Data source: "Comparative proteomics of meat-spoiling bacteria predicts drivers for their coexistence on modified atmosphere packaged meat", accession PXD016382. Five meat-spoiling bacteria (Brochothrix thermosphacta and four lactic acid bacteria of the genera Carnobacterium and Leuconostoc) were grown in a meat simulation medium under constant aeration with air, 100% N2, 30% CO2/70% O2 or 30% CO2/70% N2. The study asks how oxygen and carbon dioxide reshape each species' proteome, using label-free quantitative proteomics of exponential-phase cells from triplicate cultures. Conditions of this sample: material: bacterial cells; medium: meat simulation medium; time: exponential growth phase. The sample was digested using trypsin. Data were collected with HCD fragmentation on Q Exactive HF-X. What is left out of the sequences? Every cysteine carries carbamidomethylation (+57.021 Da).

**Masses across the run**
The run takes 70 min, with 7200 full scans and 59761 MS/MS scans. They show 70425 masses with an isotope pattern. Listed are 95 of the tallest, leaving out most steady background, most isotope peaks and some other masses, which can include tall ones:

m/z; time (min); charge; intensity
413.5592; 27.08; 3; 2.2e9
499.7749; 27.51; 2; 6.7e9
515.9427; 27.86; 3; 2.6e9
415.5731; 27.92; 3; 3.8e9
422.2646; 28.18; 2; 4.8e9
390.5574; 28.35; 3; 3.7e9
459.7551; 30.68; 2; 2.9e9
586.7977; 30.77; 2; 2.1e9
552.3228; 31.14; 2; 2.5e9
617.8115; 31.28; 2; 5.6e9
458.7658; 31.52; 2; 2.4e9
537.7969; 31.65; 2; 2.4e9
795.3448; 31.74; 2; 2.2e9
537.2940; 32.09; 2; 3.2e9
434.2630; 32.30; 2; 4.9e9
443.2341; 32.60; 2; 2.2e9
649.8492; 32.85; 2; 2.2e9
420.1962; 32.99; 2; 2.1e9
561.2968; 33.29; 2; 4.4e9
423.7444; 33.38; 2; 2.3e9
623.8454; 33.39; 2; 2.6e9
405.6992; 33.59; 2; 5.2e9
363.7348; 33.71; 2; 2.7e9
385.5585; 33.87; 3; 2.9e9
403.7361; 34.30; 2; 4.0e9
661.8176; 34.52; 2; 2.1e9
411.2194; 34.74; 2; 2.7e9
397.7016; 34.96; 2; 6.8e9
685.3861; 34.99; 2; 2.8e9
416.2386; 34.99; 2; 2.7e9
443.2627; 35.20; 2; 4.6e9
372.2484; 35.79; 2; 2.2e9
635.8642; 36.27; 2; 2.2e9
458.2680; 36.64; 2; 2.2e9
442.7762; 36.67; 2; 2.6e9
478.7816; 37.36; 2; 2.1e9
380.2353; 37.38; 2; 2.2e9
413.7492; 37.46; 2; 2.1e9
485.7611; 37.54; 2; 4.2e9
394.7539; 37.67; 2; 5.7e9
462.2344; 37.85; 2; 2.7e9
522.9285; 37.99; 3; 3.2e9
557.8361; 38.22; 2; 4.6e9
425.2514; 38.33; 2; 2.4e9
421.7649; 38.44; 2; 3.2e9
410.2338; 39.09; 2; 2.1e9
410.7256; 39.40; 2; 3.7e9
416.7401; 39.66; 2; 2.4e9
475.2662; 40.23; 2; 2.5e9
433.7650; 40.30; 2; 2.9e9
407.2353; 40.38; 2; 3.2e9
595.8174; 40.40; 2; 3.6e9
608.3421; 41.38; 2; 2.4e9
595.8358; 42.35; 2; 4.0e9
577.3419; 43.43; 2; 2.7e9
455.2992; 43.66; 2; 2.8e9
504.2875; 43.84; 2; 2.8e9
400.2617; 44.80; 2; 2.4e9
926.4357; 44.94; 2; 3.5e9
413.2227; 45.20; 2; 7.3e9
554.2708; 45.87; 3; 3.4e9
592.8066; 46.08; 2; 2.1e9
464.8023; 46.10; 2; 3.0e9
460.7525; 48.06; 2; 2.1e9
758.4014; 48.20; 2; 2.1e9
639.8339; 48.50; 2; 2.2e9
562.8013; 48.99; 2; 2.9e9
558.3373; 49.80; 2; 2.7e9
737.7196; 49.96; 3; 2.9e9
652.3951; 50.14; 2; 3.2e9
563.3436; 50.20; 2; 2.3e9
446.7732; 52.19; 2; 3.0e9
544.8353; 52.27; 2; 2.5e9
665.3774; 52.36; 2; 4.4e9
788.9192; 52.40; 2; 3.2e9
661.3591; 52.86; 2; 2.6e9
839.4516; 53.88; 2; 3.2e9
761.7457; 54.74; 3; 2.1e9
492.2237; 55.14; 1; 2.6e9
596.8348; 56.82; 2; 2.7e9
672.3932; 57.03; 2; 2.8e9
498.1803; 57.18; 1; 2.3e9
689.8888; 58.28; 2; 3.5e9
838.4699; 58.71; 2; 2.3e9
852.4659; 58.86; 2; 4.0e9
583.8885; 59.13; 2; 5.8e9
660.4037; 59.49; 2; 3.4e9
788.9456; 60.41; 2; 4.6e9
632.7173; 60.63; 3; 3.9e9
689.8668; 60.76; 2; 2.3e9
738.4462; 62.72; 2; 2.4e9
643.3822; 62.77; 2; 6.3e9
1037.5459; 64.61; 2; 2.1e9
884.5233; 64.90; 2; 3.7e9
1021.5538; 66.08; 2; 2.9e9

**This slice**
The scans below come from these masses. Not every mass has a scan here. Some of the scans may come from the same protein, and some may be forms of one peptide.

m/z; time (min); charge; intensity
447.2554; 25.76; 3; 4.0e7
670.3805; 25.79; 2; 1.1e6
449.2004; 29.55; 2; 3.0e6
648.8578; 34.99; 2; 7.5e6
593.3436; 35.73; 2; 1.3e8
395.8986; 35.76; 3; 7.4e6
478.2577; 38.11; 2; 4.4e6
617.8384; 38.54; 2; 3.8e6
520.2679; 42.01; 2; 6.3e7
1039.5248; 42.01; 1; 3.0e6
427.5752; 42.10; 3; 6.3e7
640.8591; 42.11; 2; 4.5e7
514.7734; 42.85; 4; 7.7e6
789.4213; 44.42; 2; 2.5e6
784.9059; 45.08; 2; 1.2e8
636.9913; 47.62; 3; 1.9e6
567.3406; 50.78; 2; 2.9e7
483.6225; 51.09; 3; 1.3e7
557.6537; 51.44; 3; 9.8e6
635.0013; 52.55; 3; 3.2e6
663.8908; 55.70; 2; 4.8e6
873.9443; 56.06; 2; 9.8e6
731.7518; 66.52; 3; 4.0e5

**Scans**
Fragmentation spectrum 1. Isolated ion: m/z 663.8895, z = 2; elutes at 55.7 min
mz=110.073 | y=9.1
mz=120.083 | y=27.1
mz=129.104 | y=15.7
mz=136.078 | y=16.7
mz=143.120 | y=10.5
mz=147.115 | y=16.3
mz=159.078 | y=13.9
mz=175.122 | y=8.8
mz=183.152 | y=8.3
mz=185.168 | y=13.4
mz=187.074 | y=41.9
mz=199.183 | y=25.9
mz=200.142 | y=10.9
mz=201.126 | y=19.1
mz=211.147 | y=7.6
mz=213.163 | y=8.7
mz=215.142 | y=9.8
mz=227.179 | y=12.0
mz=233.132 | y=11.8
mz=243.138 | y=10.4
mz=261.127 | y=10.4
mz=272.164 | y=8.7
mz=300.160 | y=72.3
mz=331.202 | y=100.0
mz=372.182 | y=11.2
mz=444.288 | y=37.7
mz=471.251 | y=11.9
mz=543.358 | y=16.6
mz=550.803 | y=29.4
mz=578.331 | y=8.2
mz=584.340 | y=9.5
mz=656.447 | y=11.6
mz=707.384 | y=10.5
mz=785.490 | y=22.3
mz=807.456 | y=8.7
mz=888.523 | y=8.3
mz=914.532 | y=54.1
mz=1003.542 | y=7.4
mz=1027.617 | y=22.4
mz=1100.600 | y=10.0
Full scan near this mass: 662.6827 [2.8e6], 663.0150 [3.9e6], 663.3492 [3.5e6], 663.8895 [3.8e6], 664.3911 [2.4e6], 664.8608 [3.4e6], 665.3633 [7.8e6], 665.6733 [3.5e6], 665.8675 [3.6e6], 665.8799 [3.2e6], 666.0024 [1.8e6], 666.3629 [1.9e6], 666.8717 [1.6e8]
What each peak is:
147.115 y1
331.202 y3
444.288 y4
543.358 y5
656.447 y6
785.490 y7
914.532 y8
1027.617 y9
187.074 b2
300.160 b3
129.104 y1-H2O
159.078 a2
272.164 a3
183.152 int LP-CO
185.168 int IV-CO
199.183 int LI-CO
211.147 int LP
213.163 int IV
215.142 int EL-CO
227.179 int LI
243.138 int EL
372.182 int IEE
471.251 int EEIV
Suggested sequence: GELIEEIVLPSK
Assignment confidence: secure, 99%
Protein: Putative 5-amino-6-(5-phospho-D-ribitylamino)uracil phosphatase YwtE (BTBSAS_280006, A0A2X0Q1A4)

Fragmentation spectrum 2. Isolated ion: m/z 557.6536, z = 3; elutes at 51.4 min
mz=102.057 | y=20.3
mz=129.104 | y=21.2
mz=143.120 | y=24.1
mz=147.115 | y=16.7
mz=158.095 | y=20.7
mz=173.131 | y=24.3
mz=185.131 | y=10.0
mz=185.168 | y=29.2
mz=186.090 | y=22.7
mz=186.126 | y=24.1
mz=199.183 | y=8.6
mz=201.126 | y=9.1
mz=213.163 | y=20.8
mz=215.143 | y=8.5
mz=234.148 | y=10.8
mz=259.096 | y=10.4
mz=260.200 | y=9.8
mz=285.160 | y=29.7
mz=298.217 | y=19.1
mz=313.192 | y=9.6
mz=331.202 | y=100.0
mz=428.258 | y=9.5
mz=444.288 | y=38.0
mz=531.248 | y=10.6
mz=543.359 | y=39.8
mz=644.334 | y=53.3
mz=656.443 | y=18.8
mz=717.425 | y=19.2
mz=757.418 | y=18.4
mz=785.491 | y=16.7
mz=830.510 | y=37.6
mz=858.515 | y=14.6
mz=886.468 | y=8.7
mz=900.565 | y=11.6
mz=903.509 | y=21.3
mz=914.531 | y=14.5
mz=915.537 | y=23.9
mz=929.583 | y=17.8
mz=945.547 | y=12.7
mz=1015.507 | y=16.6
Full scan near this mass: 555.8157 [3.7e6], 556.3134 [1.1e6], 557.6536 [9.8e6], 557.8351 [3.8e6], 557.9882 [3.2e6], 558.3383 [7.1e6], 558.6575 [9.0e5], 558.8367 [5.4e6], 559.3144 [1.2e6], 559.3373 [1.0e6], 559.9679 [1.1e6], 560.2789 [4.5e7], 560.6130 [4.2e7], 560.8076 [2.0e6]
Compared with scan 1, this peptide measures about 344.17 Da heavier. Recurring here: scan 1's y1, y3, y4, y5, y6, y7 and y8. Shifted by that mass: that scan's b2 to 531.248 (b5 here), b3 to 644.334 (b6 here).
What each peak is:
147.115 y1
234.148 y2
331.202 y3
444.288 y4
543.359 y5
656.443 y6
785.491 y7
914.531 y8
531.248 b5
644.334 b6
757.418 b7
886.468 b8
1015.507 b9
129.104 y1-H2O
313.192 y3-H2O
185.168 int IV-CO
186.126 int KG
213.163 int IV
259.096 int EE
428.258 int KGEL
102.057 immonium E
Suggested sequence: SEKGELIEEIVLPSK
Assignment confidence: secure, 99%
Protein: Putative 5-amino-6-(5-phospho-D-ribitylamino)uracil phosphatase YwtE (BTBSAS_280006, A0A2X0Q1A4)
Likely co-fragmented peptide: NAVLTLELGGK/2 at m/z 557.84, with b2 186.090, b3 285.160, y7 717.425, y8 830.510, y9 929.583

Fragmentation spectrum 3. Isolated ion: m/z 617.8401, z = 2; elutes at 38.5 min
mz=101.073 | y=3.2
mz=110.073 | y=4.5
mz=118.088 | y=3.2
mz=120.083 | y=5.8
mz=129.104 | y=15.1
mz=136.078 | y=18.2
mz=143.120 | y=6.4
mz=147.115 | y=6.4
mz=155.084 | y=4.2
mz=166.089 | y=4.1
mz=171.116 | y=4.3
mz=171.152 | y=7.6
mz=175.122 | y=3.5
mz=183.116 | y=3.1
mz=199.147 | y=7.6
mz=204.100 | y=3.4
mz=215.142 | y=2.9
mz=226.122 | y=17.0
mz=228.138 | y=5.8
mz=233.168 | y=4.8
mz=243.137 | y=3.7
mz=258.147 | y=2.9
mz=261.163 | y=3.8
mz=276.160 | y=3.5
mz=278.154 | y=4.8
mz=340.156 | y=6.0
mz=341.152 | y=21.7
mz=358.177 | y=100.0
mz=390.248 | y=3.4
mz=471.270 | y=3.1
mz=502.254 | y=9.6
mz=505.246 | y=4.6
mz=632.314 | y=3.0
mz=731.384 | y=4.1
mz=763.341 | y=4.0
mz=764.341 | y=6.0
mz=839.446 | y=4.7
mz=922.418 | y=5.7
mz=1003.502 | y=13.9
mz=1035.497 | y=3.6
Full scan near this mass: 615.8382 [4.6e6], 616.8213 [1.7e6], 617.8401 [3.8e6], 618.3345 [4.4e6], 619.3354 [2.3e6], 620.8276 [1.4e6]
What each peak is:
118.088 y1
632.314 b6
731.384 b7
1003.502 b10
502.254 b10(2+)
101.073 immonium Q
Suggested sequence: KVADAM[Oxidation]VSQGIV isolated at M+1
Assignment confidence: favoured, 80%
Next best: something unlisted [outside chance, 20%]
Protein: Glutamate dehydrogenase (gdhA, A0A1D2LUZ6), if the peptide is right

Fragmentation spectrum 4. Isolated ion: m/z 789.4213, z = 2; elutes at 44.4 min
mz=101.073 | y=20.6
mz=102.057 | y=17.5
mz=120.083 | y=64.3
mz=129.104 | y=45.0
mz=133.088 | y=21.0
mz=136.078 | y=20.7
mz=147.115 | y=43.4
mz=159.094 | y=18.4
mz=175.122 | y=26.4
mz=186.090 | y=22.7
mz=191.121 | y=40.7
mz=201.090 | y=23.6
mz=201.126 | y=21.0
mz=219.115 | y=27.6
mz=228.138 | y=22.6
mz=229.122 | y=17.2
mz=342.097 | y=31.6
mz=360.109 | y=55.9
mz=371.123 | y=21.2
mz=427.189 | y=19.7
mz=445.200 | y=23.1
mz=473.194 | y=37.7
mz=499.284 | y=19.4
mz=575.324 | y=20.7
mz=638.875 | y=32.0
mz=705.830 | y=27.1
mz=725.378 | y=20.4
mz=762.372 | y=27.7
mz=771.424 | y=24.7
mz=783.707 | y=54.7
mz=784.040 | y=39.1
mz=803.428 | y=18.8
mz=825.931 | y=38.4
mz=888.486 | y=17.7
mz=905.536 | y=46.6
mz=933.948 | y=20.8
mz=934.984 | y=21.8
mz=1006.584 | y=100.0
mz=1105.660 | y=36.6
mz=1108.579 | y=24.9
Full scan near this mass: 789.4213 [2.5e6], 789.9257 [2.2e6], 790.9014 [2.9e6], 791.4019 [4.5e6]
What each peak is:
147.115 y1
905.536 y9
1006.584 y10
1105.660 y11
360.109 b3
473.194 b4
129.104 y1-H2O
342.097 b3-H2O
102.057 a1
445.200 a4
120.083 immonium F
Suggested sequence: EDDLVTGANIAGFKK
Assignment confidence: probable, 90%
Protein: Glutamate dehydrogenase (gdhA, A0A1D2LUZ6)

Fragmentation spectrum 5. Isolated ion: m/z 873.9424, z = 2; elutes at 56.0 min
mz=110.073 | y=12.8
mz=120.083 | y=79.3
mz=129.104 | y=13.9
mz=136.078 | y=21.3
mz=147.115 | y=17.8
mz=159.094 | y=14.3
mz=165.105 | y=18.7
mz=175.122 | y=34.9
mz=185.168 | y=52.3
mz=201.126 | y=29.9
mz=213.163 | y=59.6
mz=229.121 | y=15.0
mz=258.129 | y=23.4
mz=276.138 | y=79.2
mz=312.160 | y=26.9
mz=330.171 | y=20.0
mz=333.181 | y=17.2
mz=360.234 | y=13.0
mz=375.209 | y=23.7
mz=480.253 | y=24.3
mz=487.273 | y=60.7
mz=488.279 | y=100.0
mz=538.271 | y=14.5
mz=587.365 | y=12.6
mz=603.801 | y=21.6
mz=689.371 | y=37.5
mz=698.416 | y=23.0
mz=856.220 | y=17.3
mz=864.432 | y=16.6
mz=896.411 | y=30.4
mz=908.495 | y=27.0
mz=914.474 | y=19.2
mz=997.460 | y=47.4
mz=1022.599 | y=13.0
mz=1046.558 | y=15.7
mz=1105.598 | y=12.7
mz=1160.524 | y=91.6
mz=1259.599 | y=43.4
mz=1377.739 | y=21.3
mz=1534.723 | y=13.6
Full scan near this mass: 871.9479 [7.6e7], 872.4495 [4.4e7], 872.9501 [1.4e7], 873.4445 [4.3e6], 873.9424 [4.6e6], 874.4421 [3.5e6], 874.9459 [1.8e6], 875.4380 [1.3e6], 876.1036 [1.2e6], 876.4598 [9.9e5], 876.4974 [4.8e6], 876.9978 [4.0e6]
What each peak is:
147.115 y1
333.181 y3
480.253 y4
896.411 y8
997.460 y9
1160.524 y10
1259.599 y11
1534.723 y13
213.163 b2
360.234 b3
587.365 b5
129.104 y1-H2O
185.168 a2
276.138 int FQ
375.209 int FQV
538.271 int FQVY
120.083 immonium F
136.078 immonium Y
Suggested sequence: VIFQVYTSDDVFGEK
Assignment confidence: secure, 99%
Protein: Putative 5-amino-6-(5-phospho-D-ribitylamino)uracil phosphatase YwtE (BTBSAS_280006, A0A2X0Q1A4)

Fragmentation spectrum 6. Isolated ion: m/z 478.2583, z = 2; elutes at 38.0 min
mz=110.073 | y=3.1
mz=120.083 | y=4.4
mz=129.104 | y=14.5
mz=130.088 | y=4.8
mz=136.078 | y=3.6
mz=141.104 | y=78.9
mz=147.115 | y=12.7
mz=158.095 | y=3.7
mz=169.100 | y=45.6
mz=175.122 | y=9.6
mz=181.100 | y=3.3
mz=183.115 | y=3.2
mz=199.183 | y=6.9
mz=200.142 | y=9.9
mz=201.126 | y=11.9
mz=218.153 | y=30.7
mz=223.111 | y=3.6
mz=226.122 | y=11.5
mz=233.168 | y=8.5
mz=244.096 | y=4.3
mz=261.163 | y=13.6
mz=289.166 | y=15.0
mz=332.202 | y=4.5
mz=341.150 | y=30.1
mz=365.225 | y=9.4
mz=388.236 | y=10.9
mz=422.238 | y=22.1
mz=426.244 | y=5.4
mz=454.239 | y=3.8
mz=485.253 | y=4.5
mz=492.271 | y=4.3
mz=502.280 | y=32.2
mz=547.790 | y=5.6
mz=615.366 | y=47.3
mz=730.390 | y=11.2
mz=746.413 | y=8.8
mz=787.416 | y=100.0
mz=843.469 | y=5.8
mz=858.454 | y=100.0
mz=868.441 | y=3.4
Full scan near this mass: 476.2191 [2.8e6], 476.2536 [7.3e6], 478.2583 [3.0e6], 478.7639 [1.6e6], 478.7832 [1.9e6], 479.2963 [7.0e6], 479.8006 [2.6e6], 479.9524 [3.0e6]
What each peak is:
175.122 y1
289.166 y3
388.236 y4
502.280 y5
615.366 y6
730.390 y7
787.416 y8
858.454 y9
169.100 b2
226.122 b3
341.150 b4
454.239 b5
158.095 y1-NH3
485.253 y5-NH3
141.104 a2
426.244 a5
244.096 int AGD
Suggested sequence: PAGDINVGGR
Assignment confidence: secure, 99%
Protein: Glutamate dehydrogenase (gdhA, A0A1D2LUZ6)

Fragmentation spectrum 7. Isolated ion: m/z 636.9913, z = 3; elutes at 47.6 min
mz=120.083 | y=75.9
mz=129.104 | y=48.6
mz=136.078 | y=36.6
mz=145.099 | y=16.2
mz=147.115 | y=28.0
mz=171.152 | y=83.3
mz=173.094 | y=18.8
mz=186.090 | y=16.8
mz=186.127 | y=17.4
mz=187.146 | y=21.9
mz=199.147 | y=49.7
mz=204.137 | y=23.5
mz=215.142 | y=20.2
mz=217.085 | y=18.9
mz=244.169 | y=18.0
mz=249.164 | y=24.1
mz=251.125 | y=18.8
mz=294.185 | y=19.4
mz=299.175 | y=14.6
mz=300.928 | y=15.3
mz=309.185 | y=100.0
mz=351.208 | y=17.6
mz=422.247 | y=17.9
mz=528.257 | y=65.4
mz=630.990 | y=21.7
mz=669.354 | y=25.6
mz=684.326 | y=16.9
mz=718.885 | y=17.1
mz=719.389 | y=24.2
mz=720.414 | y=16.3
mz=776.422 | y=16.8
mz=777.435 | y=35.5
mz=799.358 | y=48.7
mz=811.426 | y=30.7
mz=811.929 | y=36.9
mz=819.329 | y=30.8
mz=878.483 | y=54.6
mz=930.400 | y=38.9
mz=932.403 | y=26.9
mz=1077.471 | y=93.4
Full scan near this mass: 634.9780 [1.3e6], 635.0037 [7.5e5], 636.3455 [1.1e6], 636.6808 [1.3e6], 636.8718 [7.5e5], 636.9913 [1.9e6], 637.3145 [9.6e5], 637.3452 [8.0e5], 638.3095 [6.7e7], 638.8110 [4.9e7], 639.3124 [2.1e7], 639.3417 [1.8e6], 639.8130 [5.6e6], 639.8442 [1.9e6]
What each peak is:
147.115 y1
294.185 y2
351.208 y3
422.247 y4
720.414 y7
777.435 y8
878.483 y9
819.329 b7
129.104 y1-H2O
630.990 precursor-H2O(3+)
299.175 int ANI
120.083 immonium F
136.078 immonium Y
Suggested sequence: EYGKED[Dehydrated]DLVTGANIAGFK
Assignment confidence: outside chance, 30%
Next best: EYGKEDD[Dehydrated]LVTGANIAGFK [outside chance, 30%]; EYGKE[Dehydrated]DDLVTGANIAGFK [outside chance, 15%]; E[Dehydrated]YGKEDDLVTGANIAGFK [outside chance, 15%]
Positional isomers that this scan does not fully resolve.
Protein: Glutamate dehydrogenase (gdhA, A0A1D2LUZ6)

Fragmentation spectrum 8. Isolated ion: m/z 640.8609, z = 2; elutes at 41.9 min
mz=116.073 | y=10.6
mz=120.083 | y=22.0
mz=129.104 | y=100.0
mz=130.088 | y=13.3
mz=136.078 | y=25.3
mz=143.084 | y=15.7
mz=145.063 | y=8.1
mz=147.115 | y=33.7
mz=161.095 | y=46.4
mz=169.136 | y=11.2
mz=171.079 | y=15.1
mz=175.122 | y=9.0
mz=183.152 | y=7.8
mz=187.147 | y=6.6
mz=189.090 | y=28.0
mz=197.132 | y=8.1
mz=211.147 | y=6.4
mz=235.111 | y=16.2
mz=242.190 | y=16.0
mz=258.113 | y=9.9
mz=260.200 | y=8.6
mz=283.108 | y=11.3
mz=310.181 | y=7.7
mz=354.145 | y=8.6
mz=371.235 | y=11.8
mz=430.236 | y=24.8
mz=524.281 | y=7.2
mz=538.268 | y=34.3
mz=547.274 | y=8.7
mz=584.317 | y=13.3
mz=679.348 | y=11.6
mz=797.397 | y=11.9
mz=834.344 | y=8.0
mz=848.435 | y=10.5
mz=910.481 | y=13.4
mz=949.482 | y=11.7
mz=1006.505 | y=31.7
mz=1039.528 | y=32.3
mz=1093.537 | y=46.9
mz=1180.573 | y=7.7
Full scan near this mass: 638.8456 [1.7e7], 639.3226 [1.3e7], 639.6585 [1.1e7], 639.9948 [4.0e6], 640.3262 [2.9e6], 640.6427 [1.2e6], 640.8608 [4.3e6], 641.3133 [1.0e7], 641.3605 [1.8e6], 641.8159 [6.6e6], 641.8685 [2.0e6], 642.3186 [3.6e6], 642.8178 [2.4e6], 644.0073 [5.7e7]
What each peak is:
147.115 y1
310.181 y2
797.397 y6
910.481 y7
1039.528 y8
584.317 y9(2+)
242.190 b2
371.235 b3
129.104 y1-H2O
130.088 y1-NH3
136.078 immonium Y
Suggested sequence: LKEIMQDIYK
Assignment confidence: secure, 99%
Protein: Glutamate dehydrogenase (gdhA, A0A1D2LUZ6)

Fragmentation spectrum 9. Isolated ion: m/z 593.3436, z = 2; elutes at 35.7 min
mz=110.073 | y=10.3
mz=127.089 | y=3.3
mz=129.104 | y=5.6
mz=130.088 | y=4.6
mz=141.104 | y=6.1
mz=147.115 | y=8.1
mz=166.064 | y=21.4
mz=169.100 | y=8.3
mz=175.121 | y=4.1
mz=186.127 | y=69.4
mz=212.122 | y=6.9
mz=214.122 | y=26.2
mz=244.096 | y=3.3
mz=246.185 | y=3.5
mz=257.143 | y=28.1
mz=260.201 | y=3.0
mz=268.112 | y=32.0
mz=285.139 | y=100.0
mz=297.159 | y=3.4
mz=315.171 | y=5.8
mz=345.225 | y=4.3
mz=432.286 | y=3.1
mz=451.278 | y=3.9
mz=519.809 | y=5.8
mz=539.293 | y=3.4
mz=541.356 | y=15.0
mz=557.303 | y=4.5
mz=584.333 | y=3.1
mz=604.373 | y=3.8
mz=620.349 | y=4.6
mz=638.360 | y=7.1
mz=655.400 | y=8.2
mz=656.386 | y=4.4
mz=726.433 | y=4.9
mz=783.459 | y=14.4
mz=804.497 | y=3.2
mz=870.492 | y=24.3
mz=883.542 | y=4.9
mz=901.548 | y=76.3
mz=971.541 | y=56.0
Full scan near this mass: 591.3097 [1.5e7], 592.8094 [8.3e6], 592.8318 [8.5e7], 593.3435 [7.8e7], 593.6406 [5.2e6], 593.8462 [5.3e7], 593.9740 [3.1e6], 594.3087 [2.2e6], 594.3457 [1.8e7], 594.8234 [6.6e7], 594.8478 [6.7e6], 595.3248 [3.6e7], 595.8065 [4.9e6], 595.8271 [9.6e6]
What each peak is:
147.115 y1
246.185 y2
432.286 y4
604.373 y6
804.497 y8
901.548 y9
451.278 y9(2+)
519.809 y10(2+)
285.139 b2
129.104 y1-H2O
130.088 y1-NH3
883.542 y9-H2O
257.143 a2
584.333 precursor-H2O(2+)
557.303 int PTVTAS
110.073 immonium H
Suggested sequence: FHPTVTASVVK
Assignment confidence: secure, 99%
Protein: Glutamate dehydrogenase (gdhA, A0A1D2LUZ6)

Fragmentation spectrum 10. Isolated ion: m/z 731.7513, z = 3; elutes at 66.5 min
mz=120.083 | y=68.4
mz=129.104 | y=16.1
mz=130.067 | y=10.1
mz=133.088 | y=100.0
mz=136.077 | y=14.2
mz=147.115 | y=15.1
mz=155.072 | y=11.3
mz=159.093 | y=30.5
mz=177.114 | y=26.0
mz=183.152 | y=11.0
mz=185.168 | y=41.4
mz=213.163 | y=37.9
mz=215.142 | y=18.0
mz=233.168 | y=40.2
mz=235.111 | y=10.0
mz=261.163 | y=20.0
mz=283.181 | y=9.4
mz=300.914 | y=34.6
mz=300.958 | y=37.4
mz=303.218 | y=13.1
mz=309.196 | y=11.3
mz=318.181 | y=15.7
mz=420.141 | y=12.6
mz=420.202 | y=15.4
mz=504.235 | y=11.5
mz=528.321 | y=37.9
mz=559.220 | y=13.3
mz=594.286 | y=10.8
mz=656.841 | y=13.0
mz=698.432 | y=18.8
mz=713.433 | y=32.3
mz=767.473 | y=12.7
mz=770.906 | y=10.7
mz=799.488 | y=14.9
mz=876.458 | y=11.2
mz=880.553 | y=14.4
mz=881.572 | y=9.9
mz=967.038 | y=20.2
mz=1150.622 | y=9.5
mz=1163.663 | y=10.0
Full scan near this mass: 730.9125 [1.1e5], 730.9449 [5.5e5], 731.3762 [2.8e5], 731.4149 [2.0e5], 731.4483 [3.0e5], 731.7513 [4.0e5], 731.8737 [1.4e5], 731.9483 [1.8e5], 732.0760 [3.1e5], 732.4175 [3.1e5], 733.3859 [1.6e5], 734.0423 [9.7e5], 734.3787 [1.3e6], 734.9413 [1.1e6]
What each peak is:
147.115 y1
528.321 y6
698.432 y8
799.488 y9
261.163 b2
318.181 b3
594.286 b5
967.038 b18(2+)
129.104 y1-H2O
233.168 a2
120.083 immonium F
Suggested sequence: FLGFEQVFKNALTGLPIGGGK
Assignment confidence: probable, 90%
Protein: Glutamate dehydrogenase (gdhA, A0A1D2LUZ6)

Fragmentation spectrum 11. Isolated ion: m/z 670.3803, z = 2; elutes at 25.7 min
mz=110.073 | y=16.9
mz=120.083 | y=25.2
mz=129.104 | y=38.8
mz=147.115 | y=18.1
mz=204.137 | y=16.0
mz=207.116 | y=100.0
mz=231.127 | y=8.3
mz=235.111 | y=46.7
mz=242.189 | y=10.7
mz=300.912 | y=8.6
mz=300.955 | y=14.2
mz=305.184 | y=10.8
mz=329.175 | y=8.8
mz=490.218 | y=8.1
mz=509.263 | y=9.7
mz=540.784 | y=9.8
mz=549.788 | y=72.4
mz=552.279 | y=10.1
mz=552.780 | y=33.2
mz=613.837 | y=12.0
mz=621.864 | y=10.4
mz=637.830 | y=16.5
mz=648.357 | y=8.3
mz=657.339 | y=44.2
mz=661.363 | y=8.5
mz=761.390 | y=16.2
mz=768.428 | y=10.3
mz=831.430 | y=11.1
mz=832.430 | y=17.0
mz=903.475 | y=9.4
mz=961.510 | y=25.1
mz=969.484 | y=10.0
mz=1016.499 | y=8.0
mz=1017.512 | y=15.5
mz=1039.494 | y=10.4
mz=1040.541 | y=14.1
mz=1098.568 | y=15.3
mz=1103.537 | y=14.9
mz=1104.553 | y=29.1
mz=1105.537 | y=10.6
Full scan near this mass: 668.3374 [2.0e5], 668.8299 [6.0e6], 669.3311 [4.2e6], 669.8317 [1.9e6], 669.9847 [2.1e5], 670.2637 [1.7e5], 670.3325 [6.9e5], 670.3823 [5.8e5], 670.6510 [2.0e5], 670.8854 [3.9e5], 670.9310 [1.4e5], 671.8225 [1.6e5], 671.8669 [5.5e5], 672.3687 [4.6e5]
What each peak is:
147.115 y1
204.137 y2
305.184 y3
961.510 y10
1098.568 y11
549.788 y11(2+)
613.837 y12(2+)
242.189 b2
129.104 y1-H2O
540.784 y11-H2O(2+)
110.073 immonium H
Suggested sequence: LKHSNDAGVLTGK
Assignment confidence: secure, 99%
Protein: Glutamate dehydrogenase (gdhA, A0A1D2LUZ6)

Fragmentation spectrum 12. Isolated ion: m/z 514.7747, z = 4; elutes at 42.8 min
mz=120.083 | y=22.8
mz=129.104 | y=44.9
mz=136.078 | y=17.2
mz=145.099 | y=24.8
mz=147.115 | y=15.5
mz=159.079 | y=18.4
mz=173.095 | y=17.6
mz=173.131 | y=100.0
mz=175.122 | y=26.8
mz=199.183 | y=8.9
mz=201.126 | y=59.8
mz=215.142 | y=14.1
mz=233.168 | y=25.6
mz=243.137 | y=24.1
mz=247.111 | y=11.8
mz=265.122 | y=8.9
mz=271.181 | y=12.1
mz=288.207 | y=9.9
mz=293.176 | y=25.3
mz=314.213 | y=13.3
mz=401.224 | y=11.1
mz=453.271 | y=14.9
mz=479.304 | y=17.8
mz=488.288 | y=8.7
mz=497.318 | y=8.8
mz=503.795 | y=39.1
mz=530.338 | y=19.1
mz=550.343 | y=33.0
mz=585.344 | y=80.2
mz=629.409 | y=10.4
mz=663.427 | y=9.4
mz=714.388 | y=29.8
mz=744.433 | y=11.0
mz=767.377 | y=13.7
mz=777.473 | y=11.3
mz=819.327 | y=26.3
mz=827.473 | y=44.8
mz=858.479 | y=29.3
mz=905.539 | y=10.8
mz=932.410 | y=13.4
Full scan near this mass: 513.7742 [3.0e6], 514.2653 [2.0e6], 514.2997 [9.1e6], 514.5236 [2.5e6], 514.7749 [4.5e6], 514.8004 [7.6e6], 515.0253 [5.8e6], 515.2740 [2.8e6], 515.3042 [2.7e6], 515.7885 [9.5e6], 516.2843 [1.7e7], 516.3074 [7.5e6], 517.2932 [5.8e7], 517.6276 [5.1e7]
What each peak is:
147.115 y1
479.304 y4
550.343 y5
663.427 y6
777.473 y7
905.539 y9
453.271 y9(2+)
503.795 y10(2+)
129.104 y1-H2O
819.327 b7-H2O
932.410 b8-H2O
265.122 a2
314.213 int LVT
120.083 immonium F
136.078 immonium Y
Suggested sequence: EYGKEDDLVTGANIAGFKK isolated at M+1
Assignment confidence: probable, 90%
Protein: Glutamate dehydrogenase (gdhA, A0A1D2LUZ6)

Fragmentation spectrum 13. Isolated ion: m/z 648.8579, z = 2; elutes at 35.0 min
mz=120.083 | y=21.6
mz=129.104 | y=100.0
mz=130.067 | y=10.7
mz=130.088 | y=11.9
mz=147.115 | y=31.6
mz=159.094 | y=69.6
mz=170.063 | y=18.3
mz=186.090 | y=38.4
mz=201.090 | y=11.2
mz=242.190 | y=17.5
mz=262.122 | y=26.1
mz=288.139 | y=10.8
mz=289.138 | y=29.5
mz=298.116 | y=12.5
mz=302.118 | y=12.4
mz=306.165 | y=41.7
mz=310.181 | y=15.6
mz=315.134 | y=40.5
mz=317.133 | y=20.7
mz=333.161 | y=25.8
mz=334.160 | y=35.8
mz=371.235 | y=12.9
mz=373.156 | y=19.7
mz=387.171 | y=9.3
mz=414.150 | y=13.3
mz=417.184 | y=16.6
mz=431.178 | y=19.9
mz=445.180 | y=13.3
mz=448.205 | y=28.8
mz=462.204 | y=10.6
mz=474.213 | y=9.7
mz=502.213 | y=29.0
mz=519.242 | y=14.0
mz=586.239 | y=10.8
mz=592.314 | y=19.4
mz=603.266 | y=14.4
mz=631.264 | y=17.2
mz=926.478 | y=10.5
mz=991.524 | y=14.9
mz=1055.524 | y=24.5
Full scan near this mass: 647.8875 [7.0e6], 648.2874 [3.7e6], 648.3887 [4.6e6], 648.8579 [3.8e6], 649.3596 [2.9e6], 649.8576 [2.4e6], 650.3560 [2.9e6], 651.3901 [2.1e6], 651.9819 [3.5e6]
Relative to scan 8, this peptide measures about 15.99 Da heavier. Shared peaks include scan 8's b2, b3, y1 and y2. Moved by the same mass, divided by the ion's charge: that scan's y7 to 926.478, y8 to 1055.524, y9(2+) to 592.314.
What each peak is:
147.115 y1
310.181 y2
926.478 y7
1055.524 y8
592.314 y9(2+)
242.190 b2
371.235 b3
129.104 y1-H2O
130.088 y1-NH3
991.524 y8-CH4SO
Suggested sequence: LKEIM[Oxidation]QDIYK
Assignment confidence: secure, 99%
Protein: Glutamate dehydrogenase (gdhA, A0A1D2LUZ6)

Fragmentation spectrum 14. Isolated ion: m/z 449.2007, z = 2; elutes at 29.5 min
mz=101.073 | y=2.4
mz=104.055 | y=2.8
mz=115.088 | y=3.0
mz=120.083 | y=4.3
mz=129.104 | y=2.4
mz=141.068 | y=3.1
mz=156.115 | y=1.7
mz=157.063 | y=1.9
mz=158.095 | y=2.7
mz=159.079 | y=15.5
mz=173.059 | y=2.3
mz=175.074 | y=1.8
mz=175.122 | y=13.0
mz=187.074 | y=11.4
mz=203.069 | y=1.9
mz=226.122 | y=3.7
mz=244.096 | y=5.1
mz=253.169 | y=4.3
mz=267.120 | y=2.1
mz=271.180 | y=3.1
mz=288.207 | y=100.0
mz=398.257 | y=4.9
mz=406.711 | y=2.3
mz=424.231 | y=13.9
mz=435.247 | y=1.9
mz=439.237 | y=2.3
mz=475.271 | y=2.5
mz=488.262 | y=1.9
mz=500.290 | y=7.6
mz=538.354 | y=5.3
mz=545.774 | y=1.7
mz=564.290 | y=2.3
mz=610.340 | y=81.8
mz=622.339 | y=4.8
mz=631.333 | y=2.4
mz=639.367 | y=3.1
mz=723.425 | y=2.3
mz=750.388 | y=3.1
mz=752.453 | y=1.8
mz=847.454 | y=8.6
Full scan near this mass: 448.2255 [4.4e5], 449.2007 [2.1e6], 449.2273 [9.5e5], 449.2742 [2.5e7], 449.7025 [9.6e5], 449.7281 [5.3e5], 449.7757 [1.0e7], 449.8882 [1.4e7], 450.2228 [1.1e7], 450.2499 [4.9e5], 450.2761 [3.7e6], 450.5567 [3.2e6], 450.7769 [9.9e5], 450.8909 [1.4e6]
What each peak is:
175.122 y1
435.247 y3
564.290 y4
203.069 b2
158.095 y1-NH3
175.074 a2
104.055 immonium M
Suggested sequence: SDMEIM[Oxidation]R
Assignment confidence: probable, 85%
Next best: something unlisted [outside chance, 15%]
Protein: Glutamate dehydrogenase (gdhA, A0A1D2LUZ6)

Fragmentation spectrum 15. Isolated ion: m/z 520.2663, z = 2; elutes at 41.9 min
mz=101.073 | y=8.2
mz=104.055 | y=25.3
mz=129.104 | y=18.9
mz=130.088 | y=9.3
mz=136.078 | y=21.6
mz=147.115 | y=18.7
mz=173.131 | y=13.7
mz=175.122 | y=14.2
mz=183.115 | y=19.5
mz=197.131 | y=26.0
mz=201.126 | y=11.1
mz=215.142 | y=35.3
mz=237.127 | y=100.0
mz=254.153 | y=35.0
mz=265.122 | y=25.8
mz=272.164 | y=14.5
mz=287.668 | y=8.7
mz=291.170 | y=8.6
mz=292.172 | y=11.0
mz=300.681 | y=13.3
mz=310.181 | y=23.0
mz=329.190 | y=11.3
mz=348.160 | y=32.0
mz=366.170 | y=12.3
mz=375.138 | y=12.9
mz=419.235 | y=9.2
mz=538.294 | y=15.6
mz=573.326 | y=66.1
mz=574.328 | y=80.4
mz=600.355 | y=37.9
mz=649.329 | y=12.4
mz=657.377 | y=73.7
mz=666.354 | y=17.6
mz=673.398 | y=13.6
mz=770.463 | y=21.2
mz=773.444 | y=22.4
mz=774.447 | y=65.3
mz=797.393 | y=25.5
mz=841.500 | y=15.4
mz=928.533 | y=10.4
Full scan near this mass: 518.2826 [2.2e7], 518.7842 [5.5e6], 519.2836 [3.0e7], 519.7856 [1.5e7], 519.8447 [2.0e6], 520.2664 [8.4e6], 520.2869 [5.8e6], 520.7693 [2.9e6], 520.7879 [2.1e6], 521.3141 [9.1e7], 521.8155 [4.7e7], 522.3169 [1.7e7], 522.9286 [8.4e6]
Against scan 8, this peptide measures about 241.19 Da lighter. Recurring here: scan 8's y1, y2 and y6.
What each peak is:
147.115 y1
310.181 y2
538.294 y4
666.354 y5
797.393 y6
129.104 y1-H2O
130.088 y1-NH3
292.172 y2-H2O
649.329 y5-NH3
215.142 a2
375.138 int MQD
101.073 immonium Q
104.055 immonium M
136.078 immonium Y
Suggested sequence: EIMQDIYK
Assignment confidence: secure, 99%
Protein: Glutamate dehydrogenase (gdhA, A0A1D2LUZ6)

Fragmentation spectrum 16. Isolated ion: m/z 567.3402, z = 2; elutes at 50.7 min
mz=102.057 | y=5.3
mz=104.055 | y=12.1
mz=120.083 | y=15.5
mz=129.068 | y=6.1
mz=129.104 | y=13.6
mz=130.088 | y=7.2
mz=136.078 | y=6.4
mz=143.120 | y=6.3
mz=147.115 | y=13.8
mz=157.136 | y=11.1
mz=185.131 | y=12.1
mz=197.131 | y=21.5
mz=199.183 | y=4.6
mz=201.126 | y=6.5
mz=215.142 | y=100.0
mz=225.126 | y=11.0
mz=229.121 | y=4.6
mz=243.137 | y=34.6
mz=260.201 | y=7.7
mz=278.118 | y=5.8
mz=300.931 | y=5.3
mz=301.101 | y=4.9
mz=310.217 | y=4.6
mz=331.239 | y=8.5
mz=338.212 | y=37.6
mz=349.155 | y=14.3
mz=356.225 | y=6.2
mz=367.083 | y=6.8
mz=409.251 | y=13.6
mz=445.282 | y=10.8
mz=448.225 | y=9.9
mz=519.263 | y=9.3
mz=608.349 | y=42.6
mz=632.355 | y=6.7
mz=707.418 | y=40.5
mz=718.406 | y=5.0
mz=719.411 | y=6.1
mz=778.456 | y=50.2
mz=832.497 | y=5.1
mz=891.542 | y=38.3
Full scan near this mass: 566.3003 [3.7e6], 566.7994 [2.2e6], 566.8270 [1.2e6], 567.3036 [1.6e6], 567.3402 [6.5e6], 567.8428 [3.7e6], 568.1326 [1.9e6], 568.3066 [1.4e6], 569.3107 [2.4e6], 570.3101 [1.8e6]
What each peak is:
147.115 y1
260.201 y2
331.239 y3
445.282 y4
608.349 y5
707.418 y6
778.456 y7
891.542 y8
243.137 b2
356.225 b3
129.104 y1-H2O
130.088 y1-NH3
225.126 b2-H2O
338.212 b3-H2O
409.251 b4-H2O
102.057 a1
215.142 a2
157.136 int LA-CO
185.131 int LA
278.118 int YN
349.155 int YNA
448.225 int AVYN
136.078 immonium Y
Suggested sequence: EILAVYNAIK
Assignment confidence: secure, 99%
Protein: Putative 5-amino-6-(5-phospho-D-ribitylamino)uracil phosphatase YwtE (BTBSAS_280006, A0A2X0Q1A4)

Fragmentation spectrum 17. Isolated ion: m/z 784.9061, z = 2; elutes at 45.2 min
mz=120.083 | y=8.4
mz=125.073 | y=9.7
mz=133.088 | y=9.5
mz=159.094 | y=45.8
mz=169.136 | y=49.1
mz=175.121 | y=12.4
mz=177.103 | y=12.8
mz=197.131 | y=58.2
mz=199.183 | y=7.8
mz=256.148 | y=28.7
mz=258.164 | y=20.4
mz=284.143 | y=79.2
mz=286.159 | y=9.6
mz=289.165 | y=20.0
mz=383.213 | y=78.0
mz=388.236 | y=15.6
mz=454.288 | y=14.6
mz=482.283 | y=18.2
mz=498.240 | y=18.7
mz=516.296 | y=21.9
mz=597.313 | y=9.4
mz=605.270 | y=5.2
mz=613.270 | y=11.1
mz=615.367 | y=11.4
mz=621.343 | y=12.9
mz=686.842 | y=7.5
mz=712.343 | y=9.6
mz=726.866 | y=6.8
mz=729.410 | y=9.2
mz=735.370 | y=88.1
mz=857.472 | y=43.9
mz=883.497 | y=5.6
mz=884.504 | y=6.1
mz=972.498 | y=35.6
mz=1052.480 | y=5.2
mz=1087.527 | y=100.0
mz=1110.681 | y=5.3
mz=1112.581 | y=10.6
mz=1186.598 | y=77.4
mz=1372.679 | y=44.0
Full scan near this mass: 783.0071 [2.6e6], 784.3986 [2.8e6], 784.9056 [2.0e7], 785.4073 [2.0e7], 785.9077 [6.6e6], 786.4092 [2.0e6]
What each peak is:
175.121 y1
289.165 y2
388.236 y3
516.296 y4
615.367 y5
729.410 y6
857.472 y8
972.498 y9
1087.527 y10
1186.598 y11
1372.679 y12
686.842 y12(2+)
735.370 y13(2+)
197.131 b2
383.213 b3
482.283 b4
597.313 b5
712.343 b6
169.136 a2
454.288 a4
256.148 int PW-CO
258.164 int WV-CO
284.143 int PW
286.159 int WV
498.240 int PWVD
613.270 int PWVDD
159.094 immonium W
Suggested sequence: VPWVDDAGNVQVNR
Assignment confidence: secure, 99%
Protein: Glutamate dehydrogenase (gdhA, A0A1D2LUZ6)

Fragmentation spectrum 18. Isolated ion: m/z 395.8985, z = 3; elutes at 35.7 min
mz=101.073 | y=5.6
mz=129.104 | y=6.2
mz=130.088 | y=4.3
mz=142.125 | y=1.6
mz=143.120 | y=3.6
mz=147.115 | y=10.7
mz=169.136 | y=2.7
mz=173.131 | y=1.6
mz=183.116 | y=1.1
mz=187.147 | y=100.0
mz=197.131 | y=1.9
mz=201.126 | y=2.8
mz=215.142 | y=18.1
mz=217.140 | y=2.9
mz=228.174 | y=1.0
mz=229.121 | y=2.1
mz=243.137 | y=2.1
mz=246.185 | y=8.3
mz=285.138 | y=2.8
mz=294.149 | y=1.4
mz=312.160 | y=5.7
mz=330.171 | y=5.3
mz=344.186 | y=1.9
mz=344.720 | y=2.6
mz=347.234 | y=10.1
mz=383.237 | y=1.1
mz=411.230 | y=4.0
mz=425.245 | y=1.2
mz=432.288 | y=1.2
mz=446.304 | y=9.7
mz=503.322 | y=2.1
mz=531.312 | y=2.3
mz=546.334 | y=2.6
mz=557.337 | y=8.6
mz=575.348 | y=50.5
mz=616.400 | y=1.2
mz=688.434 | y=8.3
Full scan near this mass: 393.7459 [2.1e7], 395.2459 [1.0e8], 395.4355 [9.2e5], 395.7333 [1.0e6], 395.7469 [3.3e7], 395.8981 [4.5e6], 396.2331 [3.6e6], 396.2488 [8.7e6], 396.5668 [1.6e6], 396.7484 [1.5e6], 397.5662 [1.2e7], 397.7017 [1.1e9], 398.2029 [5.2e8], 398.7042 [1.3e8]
Same neutral mass as scan 9, at another charge and at about the same time. The peaks in common include scan 9's b2, y1, y2 and y4.
What each peak is:
147.115 y1
246.185 y2
173.131 y3(2+)
432.288 y4
503.322 y5
285.138 b2
129.104 y1-H2O
130.088 y1-NH3
228.174 y2-H2O
Suggested sequence: FHPTVTASVVK
Assignment confidence: probable, 90%
Protein: Glutamate dehydrogenase (gdhA, A0A1D2LUZ6)
Likely co-fragmented peptide: TLEVTVK/2 at m/z 395.25, with b2 215.142, b3 344.186, y3 347.234, y4 446.304, y5 575.348, y6 688.434

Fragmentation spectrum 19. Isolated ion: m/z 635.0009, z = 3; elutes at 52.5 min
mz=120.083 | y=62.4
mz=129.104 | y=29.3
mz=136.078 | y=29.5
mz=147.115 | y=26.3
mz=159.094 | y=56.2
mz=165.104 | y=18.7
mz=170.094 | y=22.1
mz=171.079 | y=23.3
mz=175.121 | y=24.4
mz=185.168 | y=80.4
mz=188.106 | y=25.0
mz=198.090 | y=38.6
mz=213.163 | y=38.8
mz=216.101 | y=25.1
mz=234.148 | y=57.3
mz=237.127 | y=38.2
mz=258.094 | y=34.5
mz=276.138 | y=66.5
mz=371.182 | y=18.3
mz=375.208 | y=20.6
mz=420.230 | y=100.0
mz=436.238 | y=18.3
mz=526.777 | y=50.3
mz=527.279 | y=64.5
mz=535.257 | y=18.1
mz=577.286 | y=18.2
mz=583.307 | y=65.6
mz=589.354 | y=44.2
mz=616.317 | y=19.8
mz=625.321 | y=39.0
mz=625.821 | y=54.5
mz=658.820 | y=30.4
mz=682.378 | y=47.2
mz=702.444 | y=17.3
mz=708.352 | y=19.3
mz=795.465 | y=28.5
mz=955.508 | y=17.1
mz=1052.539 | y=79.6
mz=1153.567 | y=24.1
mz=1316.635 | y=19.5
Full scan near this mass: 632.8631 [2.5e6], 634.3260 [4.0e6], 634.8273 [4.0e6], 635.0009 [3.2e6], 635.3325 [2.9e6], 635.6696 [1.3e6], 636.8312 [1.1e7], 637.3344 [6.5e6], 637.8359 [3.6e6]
Relative to scan 5, this peptide measures about 156.11 Da heavier. Shared peaks include that scan's b2. Shifted by that mass: scan 5's y9 to 1153.567 (y10 here), y10 to 1316.635 (y11 here).
What each peak is:
175.121 y1
1153.567 y10
577.286 y10(2+)
1316.635 y11
658.820 y11(2+)
708.352 y12(2+)
213.163 b2
185.168 a2
375.208 int FQV
120.083 immonium F
136.078 immonium Y
Suggested sequence: VIFQVYTSDDVFGEKR
Assignment confidence: probable, 90%
Protein: Putative 5-amino-6-(5-phospho-D-ribitylamino)uracil phosphatase YwtE (BTBSAS_280006, A0A2X0Q1A4)
Likely co-fragmented peptide: QSPCLVFFNR/2 at m/z 634.33, with b2 216.101, y3 436.238, y4 583.307, y5 682.378, y6 795.465

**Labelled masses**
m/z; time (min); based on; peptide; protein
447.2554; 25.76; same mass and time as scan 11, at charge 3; LKHSNDAGVLTGK; gdhA
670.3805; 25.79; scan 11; LKHSNDAGVLTGK; gdhA
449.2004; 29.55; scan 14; SDMEIM[Oxidation]R; gdhA
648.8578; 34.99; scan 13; LKEIM[Oxidation]QDIYK; gdhA
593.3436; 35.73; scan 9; FHPTVTASVVK; gdhA
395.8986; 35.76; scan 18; FHPTVTASVVK; gdhA
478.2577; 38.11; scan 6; PAGDINVGGR; gdhA
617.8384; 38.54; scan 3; KVADAM[Oxidation]VSQGIV isolated at M+1 (uncertain); gdhA, if the peptide is right
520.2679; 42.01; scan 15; EIMQDIYK; gdhA
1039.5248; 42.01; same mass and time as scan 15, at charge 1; EIMQDIYK; gdhA
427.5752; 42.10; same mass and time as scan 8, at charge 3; LKEIMQDIYK; gdhA
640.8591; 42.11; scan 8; LKEIMQDIYK; gdhA
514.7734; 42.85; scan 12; EYGKEDDLVTGANIAGFKK isolated at M+1; gdhA
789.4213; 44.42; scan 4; EDDLVTGANIAGFKK; gdhA
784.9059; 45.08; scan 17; VPWVDDAGNVQVNR; gdhA
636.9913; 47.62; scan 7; EYGKED[Dehydrated]DLVTGANIAGFK (site uncertain); gdhA
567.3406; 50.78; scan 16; EILAVYNAIK; Putative 5-amino-6-(5-phospho-D-ribitylamino)uracil phosphatase YwtE (A0A2X0Q1A4)
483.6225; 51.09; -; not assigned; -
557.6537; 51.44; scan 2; SEKGELIEEIVLPSK; Putative 5-amino-6-(5-phospho-D-ribitylamino)uracil phosphatase YwtE (A0A2X0Q1A4)
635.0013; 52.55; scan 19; VIFQVYTSDDVFGEKR; Putative 5-amino-6-(5-phospho-D-ribitylamino)uracil phosphatase YwtE (A0A2X0Q1A4)
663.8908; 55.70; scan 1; GELIEEIVLPSK; Putative 5-amino-6-(5-phospho-D-ribitylamino)uracil phosphatase YwtE (A0A2X0Q1A4)
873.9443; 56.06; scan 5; VIFQVYTSDDVFGEK; Putative 5-amino-6-(5-phospho-D-ribitylamino)uracil phosphatase YwtE (A0A2X0Q1A4)
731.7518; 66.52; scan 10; FLGFEQVFKNALTGLPIGGGK; gdhA

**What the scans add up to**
- Scans 1, 2, 5, 16 and 19: 5 peptides of Putative 5-amino-6-(5-phospho-D-ribitylamino)uracil phosphatase YwtE (BTBSAS_280006, A0A2X0Q1A4). These scans cover residues 73-97 and 101-116 of its 290 residues.
- Scans 4, 6, 7, 8, 9, 10, 11, 12, 13, 14, 15, 17 and 18: 11 peptides of Glutamate dehydrogenase (gdhA, A0A1D2LUZ6). These scans cover residues 68-81, 100-131, 142-148, 168-177, 189-201, 405-414 and 422-440 of its 451 residues. Scan 3 may belong here too.